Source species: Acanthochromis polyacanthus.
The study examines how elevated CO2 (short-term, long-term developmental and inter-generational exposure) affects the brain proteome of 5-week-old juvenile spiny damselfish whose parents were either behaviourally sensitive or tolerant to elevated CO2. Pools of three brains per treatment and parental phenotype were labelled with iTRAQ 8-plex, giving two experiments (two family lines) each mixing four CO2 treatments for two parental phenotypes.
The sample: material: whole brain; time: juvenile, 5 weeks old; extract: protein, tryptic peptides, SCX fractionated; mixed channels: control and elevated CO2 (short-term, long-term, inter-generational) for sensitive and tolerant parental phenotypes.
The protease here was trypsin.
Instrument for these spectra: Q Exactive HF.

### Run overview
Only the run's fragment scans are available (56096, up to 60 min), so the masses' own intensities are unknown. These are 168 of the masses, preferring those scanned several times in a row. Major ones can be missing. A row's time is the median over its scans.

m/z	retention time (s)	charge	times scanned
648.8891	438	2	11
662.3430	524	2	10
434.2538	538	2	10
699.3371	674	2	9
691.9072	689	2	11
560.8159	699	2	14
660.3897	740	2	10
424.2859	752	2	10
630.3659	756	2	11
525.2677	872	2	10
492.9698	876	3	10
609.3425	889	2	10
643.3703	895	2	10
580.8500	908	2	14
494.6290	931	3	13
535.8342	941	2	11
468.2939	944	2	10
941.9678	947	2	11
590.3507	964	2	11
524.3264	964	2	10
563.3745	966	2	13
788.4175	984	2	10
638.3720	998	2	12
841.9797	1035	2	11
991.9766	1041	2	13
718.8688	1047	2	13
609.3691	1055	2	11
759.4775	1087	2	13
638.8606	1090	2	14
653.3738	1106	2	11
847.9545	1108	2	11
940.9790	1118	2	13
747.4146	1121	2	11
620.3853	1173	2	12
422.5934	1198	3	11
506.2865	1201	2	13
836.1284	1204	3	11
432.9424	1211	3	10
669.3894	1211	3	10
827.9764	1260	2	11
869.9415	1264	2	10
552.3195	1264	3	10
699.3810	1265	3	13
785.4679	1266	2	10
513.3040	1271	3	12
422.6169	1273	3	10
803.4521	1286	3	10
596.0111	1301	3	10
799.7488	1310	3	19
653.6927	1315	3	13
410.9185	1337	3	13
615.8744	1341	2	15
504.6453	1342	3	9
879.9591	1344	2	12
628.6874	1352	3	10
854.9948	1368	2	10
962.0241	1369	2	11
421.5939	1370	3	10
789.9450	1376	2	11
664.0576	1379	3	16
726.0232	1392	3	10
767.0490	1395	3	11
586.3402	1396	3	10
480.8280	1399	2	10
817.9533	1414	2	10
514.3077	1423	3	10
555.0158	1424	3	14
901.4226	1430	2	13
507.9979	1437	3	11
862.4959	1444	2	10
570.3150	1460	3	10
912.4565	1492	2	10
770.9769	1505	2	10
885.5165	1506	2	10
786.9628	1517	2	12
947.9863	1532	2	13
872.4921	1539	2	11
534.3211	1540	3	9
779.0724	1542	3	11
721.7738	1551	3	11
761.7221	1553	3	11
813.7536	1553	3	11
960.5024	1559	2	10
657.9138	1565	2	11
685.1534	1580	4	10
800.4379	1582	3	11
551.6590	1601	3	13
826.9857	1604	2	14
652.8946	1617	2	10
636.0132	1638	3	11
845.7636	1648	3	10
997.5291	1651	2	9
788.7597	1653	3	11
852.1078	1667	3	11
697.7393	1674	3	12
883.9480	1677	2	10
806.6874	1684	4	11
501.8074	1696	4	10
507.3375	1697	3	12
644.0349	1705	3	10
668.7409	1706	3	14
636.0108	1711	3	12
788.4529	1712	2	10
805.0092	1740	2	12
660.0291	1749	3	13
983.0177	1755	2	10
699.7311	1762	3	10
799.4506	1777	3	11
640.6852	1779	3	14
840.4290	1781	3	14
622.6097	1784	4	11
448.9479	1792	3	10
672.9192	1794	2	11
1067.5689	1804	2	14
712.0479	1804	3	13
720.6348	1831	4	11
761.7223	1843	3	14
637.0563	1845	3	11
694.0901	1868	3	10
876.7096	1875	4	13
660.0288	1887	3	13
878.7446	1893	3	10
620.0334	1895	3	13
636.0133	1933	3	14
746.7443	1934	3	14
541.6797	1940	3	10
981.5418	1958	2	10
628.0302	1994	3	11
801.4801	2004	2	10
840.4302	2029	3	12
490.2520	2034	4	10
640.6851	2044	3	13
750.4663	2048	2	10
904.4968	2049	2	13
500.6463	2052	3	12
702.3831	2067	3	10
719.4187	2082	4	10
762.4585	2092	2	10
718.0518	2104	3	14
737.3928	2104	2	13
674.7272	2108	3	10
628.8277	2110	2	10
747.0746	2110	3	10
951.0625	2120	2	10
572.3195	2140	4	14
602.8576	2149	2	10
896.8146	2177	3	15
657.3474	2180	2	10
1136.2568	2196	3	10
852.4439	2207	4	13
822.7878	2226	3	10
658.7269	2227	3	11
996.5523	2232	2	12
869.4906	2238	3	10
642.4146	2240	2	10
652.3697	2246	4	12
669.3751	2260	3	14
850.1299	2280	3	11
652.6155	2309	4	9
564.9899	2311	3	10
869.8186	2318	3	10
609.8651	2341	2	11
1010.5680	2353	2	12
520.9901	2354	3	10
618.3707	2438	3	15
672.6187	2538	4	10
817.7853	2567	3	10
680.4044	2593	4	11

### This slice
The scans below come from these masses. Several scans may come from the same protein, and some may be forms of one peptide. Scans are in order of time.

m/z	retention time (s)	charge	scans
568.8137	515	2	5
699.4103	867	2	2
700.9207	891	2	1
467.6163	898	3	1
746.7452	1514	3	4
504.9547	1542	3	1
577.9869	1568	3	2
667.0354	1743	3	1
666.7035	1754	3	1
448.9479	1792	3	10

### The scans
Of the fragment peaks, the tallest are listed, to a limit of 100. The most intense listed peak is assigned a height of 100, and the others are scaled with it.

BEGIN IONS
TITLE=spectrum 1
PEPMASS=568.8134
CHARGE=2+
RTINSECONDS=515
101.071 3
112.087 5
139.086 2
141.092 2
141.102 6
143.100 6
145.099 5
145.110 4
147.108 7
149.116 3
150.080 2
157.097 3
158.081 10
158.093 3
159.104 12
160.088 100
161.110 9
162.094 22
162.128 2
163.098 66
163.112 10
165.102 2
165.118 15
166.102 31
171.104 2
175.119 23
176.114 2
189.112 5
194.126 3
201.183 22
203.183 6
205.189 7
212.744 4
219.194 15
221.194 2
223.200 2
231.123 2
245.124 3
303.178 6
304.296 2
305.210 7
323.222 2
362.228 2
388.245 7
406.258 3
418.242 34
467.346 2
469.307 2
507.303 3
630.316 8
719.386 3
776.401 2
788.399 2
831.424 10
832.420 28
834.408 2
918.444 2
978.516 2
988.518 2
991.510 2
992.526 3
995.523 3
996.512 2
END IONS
Identified fragments: 175.12 -> y1 | 418.24 -> y4 | 630.32 -> y6 | 406.26 -> b1 | 507.30 -> b2 | 719.39 -> b4 | 776.40 -> b5 | 158.09 -> y1-NH3 | 245.12 -> y2-NH3 | 112.09 -> immonium R-NH3 | 305.21 -> intact tag
Candidates, best first:
- (itraq8)-TTPDGVSR, 90%
From: a variant or close relative of Glutamate receptor (GRIA2, A0A3Q1GMN8)

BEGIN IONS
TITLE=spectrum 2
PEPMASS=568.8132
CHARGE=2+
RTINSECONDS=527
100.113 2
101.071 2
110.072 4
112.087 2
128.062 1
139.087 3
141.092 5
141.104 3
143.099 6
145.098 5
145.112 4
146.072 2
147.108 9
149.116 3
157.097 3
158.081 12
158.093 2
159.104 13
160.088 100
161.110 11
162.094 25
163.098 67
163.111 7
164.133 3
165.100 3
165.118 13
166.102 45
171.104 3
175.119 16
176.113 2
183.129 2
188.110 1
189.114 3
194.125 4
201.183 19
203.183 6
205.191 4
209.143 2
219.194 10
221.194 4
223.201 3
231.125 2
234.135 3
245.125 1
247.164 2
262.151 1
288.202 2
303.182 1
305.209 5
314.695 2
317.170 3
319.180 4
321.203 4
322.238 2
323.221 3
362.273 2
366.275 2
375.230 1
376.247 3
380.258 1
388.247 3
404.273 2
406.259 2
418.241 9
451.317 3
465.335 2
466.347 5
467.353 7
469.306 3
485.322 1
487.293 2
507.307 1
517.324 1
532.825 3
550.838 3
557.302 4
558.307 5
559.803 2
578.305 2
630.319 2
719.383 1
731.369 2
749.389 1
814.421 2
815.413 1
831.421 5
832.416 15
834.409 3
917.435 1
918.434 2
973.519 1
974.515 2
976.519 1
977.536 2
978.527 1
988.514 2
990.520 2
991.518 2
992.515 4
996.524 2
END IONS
Same precursor as scan 1 and at about the same time. Recurring here: scan 1's b1, b2, b4, y1, y4 and y6.
Identified fragments: 175.12 -> y1 | 262.15 -> y2 | 418.24 -> y4 | 630.32 -> y6 | 731.37 -> y7 | 406.26 -> b1 | 507.31 -> b2 | 719.38 -> b4 | 158.09 -> y1-NH3 | 245.13 -> y2-NH3 | 559.80 -> precursor-H2O++ | 112.09 -> immonium R-NH3
Candidates, best first:
- (itraq8)-TTPDGVSR, 90%
From: a variant or close relative of Glutamate receptor (GRIA2, A0A3Q1GMN8)

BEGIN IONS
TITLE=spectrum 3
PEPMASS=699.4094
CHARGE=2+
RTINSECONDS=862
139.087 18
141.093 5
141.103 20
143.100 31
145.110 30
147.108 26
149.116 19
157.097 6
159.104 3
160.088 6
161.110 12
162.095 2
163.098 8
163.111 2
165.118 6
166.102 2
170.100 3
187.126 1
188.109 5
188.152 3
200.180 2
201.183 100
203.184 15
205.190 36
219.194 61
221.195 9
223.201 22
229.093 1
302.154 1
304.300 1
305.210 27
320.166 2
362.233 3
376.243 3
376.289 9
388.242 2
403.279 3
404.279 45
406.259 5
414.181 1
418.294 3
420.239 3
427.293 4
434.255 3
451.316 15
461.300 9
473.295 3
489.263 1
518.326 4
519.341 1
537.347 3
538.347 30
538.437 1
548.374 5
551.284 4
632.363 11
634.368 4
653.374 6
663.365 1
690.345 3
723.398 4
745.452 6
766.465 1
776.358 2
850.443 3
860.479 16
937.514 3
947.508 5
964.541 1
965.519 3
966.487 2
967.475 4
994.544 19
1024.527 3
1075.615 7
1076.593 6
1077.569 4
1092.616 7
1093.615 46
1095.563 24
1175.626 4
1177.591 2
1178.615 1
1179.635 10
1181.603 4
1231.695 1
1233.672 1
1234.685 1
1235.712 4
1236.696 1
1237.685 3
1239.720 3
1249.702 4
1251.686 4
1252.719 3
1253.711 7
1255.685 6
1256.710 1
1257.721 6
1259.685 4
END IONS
Identified fragments: 451.32 -> y1 | 538.35 -> y2 | 653.37 -> y3 | 766.47 -> y4 | 937.51 -> y6 | 994.54 -> y7 | 404.28 -> b1 | 461.30 -> b2 | 518.33 -> b3 | 632.36 -> b4 | 745.45 -> b5 | 860.48 -> b6 | 947.51 -> b7 | 489.26 -> y7-NH3++ | 376.29 -> a1 | 305.21 -> intact tag
Candidates, best first:
- (itraq8)-VGGNLDSK(itraq8), 99%
From: Glutamate receptor (GRIA2, A0A3Q1GMN8)

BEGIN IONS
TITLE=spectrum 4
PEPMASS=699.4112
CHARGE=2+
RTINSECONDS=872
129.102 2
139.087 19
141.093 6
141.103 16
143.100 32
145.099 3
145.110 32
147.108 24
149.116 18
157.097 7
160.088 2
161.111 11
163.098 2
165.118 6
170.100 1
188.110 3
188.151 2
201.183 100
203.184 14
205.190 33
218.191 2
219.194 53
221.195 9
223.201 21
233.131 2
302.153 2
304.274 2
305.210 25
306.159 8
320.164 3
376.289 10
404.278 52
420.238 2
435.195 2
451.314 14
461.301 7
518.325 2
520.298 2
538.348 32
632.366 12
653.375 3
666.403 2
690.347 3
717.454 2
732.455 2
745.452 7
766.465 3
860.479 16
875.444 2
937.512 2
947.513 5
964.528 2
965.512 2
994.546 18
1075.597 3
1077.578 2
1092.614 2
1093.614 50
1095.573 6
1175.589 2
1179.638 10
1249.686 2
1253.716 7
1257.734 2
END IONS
The same precursor as scan 3 and at about the same time. Shared peaks include scan 3's b6, b7, y1, y2, y3, y4, y6 and y7.
Identified fragments: 451.31 -> y1 | 538.35 -> y2 | 653.38 -> y3 | 766.47 -> y4 | 937.51 -> y6 | 994.55 -> y7 | 404.28 -> b1 | 461.30 -> b2 | 518.33 -> b3 | 632.37 -> b4 | 745.45 -> b5 | 860.48 -> b6 | 947.51 -> b7 | 376.29 -> a1 | 717.45 -> a5 | 305.21 -> intact tag
Candidates, best first:
- (itraq8)-VGGNLDSK(itraq8), 99%
From: Glutamate receptor (GRIA2, A0A3Q1GMN8)

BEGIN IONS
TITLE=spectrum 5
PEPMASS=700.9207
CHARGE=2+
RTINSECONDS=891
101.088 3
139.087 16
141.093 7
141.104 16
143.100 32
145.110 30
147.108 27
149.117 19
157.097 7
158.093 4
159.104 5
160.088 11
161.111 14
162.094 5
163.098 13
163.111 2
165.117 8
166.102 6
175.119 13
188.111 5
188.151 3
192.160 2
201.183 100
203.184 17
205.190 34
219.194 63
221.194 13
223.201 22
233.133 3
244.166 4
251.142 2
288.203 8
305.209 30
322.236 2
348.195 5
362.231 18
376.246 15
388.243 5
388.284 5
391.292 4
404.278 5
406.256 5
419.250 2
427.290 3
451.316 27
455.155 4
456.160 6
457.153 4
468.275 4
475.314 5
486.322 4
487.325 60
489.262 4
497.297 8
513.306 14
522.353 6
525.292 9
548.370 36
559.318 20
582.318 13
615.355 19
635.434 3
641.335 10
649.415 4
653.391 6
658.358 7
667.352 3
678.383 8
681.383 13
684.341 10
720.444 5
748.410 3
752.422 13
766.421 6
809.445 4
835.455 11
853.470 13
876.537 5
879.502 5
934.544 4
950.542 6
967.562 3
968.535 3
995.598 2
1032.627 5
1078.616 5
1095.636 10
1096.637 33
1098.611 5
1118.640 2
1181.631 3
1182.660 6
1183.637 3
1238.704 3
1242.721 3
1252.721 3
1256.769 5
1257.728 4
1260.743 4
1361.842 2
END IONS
Identified fragments: 451.32 -> y1 | 548.37 -> y2 | 649.42 -> y3 | 720.44 -> y4 | 876.54 -> y6 | 362.23 -> b1 | 525.29 -> b2 | 582.32 -> b3 | 681.38 -> b4 | 752.42 -> b5 | 853.47 -> b6 | 835.46 -> b6-H2O | 497.30 -> a2 | 653.39 -> a4 | 305.21 -> intact tag
Candidates, best first:
- (itraq8)-GYGVATPK(itraq8), 99%
From: a variant or close relative of Glutamate receptor (GRIA2, A0A3Q1GMN8)

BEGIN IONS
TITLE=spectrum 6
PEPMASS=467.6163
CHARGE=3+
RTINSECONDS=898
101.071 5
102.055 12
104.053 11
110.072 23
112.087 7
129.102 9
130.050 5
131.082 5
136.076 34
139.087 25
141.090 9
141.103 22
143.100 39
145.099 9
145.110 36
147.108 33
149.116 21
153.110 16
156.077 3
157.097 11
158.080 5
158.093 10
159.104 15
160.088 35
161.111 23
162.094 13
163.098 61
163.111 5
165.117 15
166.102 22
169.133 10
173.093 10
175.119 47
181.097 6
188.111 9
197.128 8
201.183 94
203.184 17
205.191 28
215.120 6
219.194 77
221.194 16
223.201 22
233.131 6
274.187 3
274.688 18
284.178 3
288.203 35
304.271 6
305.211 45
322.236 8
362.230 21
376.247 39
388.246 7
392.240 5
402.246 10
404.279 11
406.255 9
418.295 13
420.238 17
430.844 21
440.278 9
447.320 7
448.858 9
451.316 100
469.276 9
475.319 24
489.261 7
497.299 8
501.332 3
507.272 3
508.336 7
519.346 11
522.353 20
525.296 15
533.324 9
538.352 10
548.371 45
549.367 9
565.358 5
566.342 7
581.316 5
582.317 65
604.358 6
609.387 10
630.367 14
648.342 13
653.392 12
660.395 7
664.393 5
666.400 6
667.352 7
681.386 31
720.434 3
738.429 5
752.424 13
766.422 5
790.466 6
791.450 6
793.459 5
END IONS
Same neutral mass as scan 5, at another charge and at about the same time. The peaks in common include that scan's b1, b2, b3, b4, b5, y1 and y2.
Identified fragments: 451.32 -> y1 | 548.37 -> y2 | 274.69 -> y2++ | 362.23 -> b1 | 525.30 -> b2 | 582.32 -> b3 | 681.39 -> b4 | 752.42 -> b5 | 497.30 -> a2 | 653.39 -> a4 | 136.08 -> immonium Y | 305.21 -> intact tag
Candidates, best first:
- (itraq8)-GYGVATPK(itraq8), 98%
From: a variant or close relative of Glutamate receptor (GRIA2, A0A3Q1GMN8)

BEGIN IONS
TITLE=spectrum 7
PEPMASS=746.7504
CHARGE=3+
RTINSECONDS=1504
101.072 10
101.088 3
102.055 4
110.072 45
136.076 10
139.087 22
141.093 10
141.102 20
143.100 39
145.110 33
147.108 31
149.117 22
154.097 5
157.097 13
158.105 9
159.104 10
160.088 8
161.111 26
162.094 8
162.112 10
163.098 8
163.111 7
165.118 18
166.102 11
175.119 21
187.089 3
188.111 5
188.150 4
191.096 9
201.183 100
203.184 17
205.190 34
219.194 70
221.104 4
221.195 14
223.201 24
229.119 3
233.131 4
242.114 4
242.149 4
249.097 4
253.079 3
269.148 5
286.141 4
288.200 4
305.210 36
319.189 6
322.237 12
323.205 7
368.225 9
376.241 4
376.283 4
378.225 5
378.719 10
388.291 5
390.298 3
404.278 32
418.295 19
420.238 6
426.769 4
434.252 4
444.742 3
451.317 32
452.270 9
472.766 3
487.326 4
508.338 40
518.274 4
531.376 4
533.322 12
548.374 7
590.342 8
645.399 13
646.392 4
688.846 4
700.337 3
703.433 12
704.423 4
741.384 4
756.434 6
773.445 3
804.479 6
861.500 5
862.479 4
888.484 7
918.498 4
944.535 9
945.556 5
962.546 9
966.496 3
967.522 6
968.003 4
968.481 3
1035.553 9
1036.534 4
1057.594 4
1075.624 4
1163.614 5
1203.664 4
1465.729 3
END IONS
Identified fragments: 451.32 -> y1 | 508.34 -> y2 | 645.40 -> y3 | 323.21 -> y3++ | 773.45 -> y4 | 888.48 -> y5 | 444.74 -> y5++ | 1035.55 -> y6 | 518.27 -> y6++ | 1163.61 -> y7 | 404.28 -> b1 | 533.32 -> b2 | 590.34 -> b3 | 703.43 -> b4 | 804.48 -> b5 | 861.50 -> b6 | 962.55 -> b7 | 1075.62 -> b8 | 756.43 -> y4-NH3 | 378.72 -> y4-NH3++ | 944.54 -> b7-H2O | 376.28 -> a1 | 101.07 -> immonium Q | 102.06 -> immonium E | 110.07 -> immonium H | 305.21 -> intact tag
Candidates, best first:
- (itraq8)-VEGLTGTIQFDQHGK(itraq8), 99%
From: Glutamate receptor (GRIA2, A0A3Q1GMN8)

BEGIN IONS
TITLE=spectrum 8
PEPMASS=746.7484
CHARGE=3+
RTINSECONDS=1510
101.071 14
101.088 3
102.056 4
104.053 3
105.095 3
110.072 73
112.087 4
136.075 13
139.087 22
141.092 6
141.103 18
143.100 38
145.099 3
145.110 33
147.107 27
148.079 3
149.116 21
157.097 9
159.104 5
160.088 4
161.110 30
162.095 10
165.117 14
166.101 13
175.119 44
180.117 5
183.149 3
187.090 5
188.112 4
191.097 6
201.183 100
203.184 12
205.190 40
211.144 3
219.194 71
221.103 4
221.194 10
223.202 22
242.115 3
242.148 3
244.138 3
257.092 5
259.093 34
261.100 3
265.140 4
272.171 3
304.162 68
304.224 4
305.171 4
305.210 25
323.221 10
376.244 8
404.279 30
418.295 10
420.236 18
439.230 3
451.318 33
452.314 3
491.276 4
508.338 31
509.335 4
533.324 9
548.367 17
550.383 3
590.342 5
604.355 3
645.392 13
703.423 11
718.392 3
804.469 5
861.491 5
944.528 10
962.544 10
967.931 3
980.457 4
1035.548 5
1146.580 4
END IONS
The same precursor as scan 7 and at about the same time. Shared peaks include scan 7's b4, b5, b6, b7, y1, y2, y3 and y6.
Identified fragments: 451.32 -> y1 | 508.34 -> y2 | 645.39 -> y3 | 1035.55 -> y6 | 404.28 -> b1 | 533.32 -> b2 | 590.34 -> b3 | 703.42 -> b4 | 804.47 -> b5 | 861.49 -> b6 | 962.54 -> b7 | 1146.58 -> y7-NH3 | 944.53 -> b7-H2O | 101.07 -> immonium Q | 102.06 -> immonium E | 110.07 -> immonium H | 305.21 -> intact tag
Candidates, best first:
- (itraq8)-VEGLTGTIQFDQHGK(itraq8), 99%
From: Glutamate receptor (GRIA2, A0A3Q1GMN8)

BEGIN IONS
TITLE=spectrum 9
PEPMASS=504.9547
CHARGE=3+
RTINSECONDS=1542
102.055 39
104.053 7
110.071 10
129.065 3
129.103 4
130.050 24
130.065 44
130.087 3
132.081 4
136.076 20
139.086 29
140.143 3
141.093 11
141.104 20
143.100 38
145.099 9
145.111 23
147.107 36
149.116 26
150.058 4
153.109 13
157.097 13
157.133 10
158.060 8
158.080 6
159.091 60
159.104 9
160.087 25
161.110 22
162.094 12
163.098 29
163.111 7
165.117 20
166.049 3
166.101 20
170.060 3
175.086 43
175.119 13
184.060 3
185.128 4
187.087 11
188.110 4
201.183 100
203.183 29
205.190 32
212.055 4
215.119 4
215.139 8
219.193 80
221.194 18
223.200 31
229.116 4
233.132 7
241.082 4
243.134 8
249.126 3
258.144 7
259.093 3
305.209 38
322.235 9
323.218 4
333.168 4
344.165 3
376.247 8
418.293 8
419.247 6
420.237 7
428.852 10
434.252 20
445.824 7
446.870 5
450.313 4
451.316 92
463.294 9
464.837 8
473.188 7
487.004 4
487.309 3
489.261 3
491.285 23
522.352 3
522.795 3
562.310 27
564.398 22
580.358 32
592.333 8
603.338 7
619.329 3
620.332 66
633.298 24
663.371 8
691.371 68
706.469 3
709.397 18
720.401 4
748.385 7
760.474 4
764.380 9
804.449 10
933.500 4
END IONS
Identified fragments: 451.32 -> y1 | 580.36 -> y2 | 709.40 -> y3 | 491.29 -> b1 | 620.33 -> b2 | 691.37 -> b3 | 804.45 -> b4 | 933.50 -> b5 | 463.29 -> a1 | 592.33 -> a2 | 663.37 -> a3 | 102.06 -> immonium E | 159.09 -> immonium W | 305.21 -> intact tag
Candidates, best first:
- (itraq8)-WEALEEK(itraq8), 75%
From: Glutamate receptor (GRIA2, A0A3Q1GMN8), if the peptide is right

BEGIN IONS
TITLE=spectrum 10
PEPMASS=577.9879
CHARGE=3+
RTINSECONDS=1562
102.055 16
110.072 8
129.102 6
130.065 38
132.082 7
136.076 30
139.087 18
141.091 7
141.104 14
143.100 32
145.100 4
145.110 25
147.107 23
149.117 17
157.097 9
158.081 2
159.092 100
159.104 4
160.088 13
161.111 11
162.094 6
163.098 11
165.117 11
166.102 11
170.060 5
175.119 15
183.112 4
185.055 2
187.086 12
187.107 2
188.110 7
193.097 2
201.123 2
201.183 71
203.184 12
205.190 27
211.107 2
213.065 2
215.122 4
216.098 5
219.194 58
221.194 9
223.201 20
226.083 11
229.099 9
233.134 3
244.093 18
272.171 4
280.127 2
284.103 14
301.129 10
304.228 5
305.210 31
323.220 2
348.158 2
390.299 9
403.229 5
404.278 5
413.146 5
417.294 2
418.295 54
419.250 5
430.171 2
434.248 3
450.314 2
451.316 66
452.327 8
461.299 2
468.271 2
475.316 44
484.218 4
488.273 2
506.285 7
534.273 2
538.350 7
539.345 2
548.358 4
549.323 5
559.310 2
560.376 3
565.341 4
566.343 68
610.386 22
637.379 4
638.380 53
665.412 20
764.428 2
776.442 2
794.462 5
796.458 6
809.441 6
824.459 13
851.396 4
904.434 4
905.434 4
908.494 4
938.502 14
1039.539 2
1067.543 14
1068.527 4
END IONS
Identified fragments: 451.32 -> y1 | 566.34 -> y2 | 665.41 -> y3 | 908.49 -> y5 | 418.30 -> b1 | 475.32 -> b2 | 638.38 -> b3 | 824.46 -> b4 | 938.50 -> b5 | 1067.54 -> b6 | 776.44 -> y4-H2O | 390.30 -> a1 | 610.39 -> a3 | 430.17 -> WNE internal | 102.06 -> immonium E | 136.08 -> immonium Y | 159.09 -> immonium W | 305.21 -> intact tag
Candidates, best first:
- (itraq8)-IGYWNEVDK(itraq8), 99%
From: Glutamate receptor (GRIA2, A0A3Q1GMN8)

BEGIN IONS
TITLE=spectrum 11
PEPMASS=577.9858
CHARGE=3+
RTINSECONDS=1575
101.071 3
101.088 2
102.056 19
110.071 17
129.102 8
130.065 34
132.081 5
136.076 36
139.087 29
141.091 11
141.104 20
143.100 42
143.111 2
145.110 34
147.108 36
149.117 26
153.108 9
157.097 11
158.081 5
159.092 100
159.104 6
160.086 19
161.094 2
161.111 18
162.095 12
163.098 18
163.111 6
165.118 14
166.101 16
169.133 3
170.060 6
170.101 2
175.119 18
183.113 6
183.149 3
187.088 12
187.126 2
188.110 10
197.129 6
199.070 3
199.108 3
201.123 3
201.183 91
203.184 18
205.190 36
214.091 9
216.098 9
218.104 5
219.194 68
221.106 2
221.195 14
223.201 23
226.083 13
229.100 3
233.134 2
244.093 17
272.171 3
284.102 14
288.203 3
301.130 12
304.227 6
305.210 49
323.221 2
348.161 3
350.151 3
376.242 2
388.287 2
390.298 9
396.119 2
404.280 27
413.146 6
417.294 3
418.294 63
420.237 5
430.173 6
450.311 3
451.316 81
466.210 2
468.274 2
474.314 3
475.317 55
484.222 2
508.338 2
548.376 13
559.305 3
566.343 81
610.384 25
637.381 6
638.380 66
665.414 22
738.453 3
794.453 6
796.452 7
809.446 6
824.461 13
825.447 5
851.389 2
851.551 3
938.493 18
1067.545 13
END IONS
The same precursor as scan 10 and at about the same time. Recurring here: that scan's b2, b3, b4, b5, b6, y1, y2 and y3.
Identified fragments: 451.32 -> y1 | 566.34 -> y2 | 665.41 -> y3 | 794.45 -> y4 | 418.29 -> b1 | 475.32 -> b2 | 638.38 -> b3 | 824.46 -> b4 | 938.49 -> b5 | 1067.55 -> b6 | 390.30 -> a1 | 610.38 -> a3 | 430.17 -> WNE internal | 102.06 -> immonium E | 136.08 -> immonium Y | 159.09 -> immonium W | 305.21 -> intact tag
Candidates, best first:
- (itraq8)-IGYWNEVDK(itraq8), 99%
From: Glutamate receptor (GRIA2, A0A3Q1GMN8)

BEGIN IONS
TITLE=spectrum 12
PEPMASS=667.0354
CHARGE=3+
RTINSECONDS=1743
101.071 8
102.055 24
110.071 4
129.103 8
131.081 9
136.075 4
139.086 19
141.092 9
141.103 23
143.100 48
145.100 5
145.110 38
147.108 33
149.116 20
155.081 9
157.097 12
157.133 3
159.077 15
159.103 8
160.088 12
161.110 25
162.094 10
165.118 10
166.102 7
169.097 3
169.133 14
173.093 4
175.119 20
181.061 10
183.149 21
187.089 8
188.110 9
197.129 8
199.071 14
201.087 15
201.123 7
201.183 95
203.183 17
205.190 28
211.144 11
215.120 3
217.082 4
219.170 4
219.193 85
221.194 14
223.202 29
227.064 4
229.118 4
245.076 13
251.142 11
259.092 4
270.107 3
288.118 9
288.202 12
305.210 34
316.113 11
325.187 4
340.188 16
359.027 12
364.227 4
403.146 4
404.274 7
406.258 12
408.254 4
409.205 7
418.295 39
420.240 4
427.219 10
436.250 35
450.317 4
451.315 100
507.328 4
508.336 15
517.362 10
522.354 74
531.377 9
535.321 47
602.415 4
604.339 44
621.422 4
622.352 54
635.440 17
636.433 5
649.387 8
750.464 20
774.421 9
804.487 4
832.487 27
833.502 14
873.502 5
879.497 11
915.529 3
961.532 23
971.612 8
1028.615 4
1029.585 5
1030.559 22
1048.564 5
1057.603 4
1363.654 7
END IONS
Identified fragments: 451.32 -> y1 | 522.35 -> y2 | 635.44 -> y3 | 750.46 -> y4 | 879.50 -> y5 | 436.25 -> b1 | 535.32 -> b2 | 622.35 -> b3 | 832.49 -> b5 | 961.53 -> b6 | 1048.56 -> b7 | 1363.65 -> b10 | 604.34 -> b3-H2O | 1030.56 -> b7-H2O | 408.25 -> a1 | 507.33 -> a2 | 270.11 -> ESA-H2O internal | 288.12 -> ESA internal | 316.11 -> AED internal | 340.19 -> PIE internal | 403.15 -> SAED internal | 427.22 -> SPIE internal | 102.06 -> immonium E | 305.21 -> intact tag | 508.34 -> a2 isotope
Candidates, best first:
- (itraq8)-MVSPIESAEDLAK(itraq8) as its M+1 isotope, 99%
From: Glutamate receptor (GRIA2, A0A3Q1GMN8)

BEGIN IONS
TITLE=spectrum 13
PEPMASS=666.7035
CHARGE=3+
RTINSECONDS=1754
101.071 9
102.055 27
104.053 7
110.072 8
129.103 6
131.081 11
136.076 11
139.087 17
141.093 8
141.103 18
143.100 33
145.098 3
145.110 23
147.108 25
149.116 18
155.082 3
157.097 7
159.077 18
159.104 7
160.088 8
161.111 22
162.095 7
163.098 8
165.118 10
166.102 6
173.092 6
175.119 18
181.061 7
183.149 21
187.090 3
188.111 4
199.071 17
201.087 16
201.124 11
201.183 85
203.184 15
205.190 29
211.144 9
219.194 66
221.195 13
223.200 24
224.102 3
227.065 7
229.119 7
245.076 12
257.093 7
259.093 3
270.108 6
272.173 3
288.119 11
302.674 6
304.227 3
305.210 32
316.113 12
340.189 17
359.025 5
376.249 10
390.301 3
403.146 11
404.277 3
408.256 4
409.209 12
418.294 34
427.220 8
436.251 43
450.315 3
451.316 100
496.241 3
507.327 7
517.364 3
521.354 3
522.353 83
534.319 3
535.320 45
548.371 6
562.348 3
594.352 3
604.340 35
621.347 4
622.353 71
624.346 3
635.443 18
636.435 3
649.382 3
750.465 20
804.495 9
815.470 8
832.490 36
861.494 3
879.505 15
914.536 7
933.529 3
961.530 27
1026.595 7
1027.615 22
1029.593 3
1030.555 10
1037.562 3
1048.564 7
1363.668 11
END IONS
Identified fragments: 451.32 -> y1 | 522.35 -> y2 | 635.44 -> y3 | 750.47 -> y4 | 879.51 -> y5 | 436.25 -> b1 | 535.32 -> b2 | 622.35 -> b3 | 832.49 -> b5 | 961.53 -> b6 | 1048.56 -> b7 | 1363.67 -> b10 | 861.49 -> y5-H2O | 604.34 -> b3-H2O | 1030.56 -> b7-H2O | 408.26 -> a1 | 507.33 -> a2 | 594.35 -> a3 | 804.50 -> a5 | 270.11 -> ESA-H2O internal | 288.12 -> ESA internal | 316.11 -> AED internal | 340.19 -> PIE internal | 403.15 -> SAED internal | 427.22 -> SPIE internal | 102.06 -> immonium E | 104.05 -> immonium M | 305.21 -> intact tag
Candidates, best first:
- (itraq8)-MVSPIESAEDLAK(itraq8), 99%
From: Glutamate receptor (GRIA2, A0A3Q1GMN8)

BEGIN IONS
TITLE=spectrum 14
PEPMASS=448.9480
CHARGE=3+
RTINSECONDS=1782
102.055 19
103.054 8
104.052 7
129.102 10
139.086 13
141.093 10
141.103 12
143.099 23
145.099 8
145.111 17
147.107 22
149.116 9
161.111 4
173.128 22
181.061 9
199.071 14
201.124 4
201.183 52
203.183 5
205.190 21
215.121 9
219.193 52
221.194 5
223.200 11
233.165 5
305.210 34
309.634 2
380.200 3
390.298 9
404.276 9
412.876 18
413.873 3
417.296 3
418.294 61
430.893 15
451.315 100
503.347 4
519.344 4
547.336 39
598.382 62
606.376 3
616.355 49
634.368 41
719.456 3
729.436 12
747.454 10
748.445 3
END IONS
Identified fragments: -
Candidates, best first: unassigned

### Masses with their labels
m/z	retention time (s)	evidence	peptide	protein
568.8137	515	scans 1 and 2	(itraq8)-TTPDGVSR	a variant or close relative of GRIA2
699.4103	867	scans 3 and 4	(itraq8)-VGGNLDSK(itraq8)	GRIA2
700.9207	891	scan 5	(itraq8)-GYGVATPK(itraq8)	a variant or close relative of GRIA2
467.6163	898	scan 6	(itraq8)-GYGVATPK(itraq8)	a variant or close relative of GRIA2
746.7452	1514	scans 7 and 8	(itraq8)-VEGLTGTIQFDQHGK(itraq8)	GRIA2
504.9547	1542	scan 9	(itraq8)-WEALEEK(itraq8) (uncertain)	GRIA2, if the peptide is right
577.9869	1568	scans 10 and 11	(itraq8)-IGYWNEVDK(itraq8)	GRIA2
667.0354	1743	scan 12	(itraq8)-MVSPIESAEDLAK(itraq8) as its M+1 isotope	GRIA2
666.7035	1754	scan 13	(itraq8)-MVSPIESAEDLAK(itraq8)	GRIA2
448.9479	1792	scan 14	unassigned	-

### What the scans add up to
- Scans 1, 2, 3, 4, 5, 6, 7, 8, 10, 11, 12 and 13: 6 peptides of Glutamate receptor (GRIA2, A0A3Q1GMN8) or of its close relatives. Scan 9 may belong here too.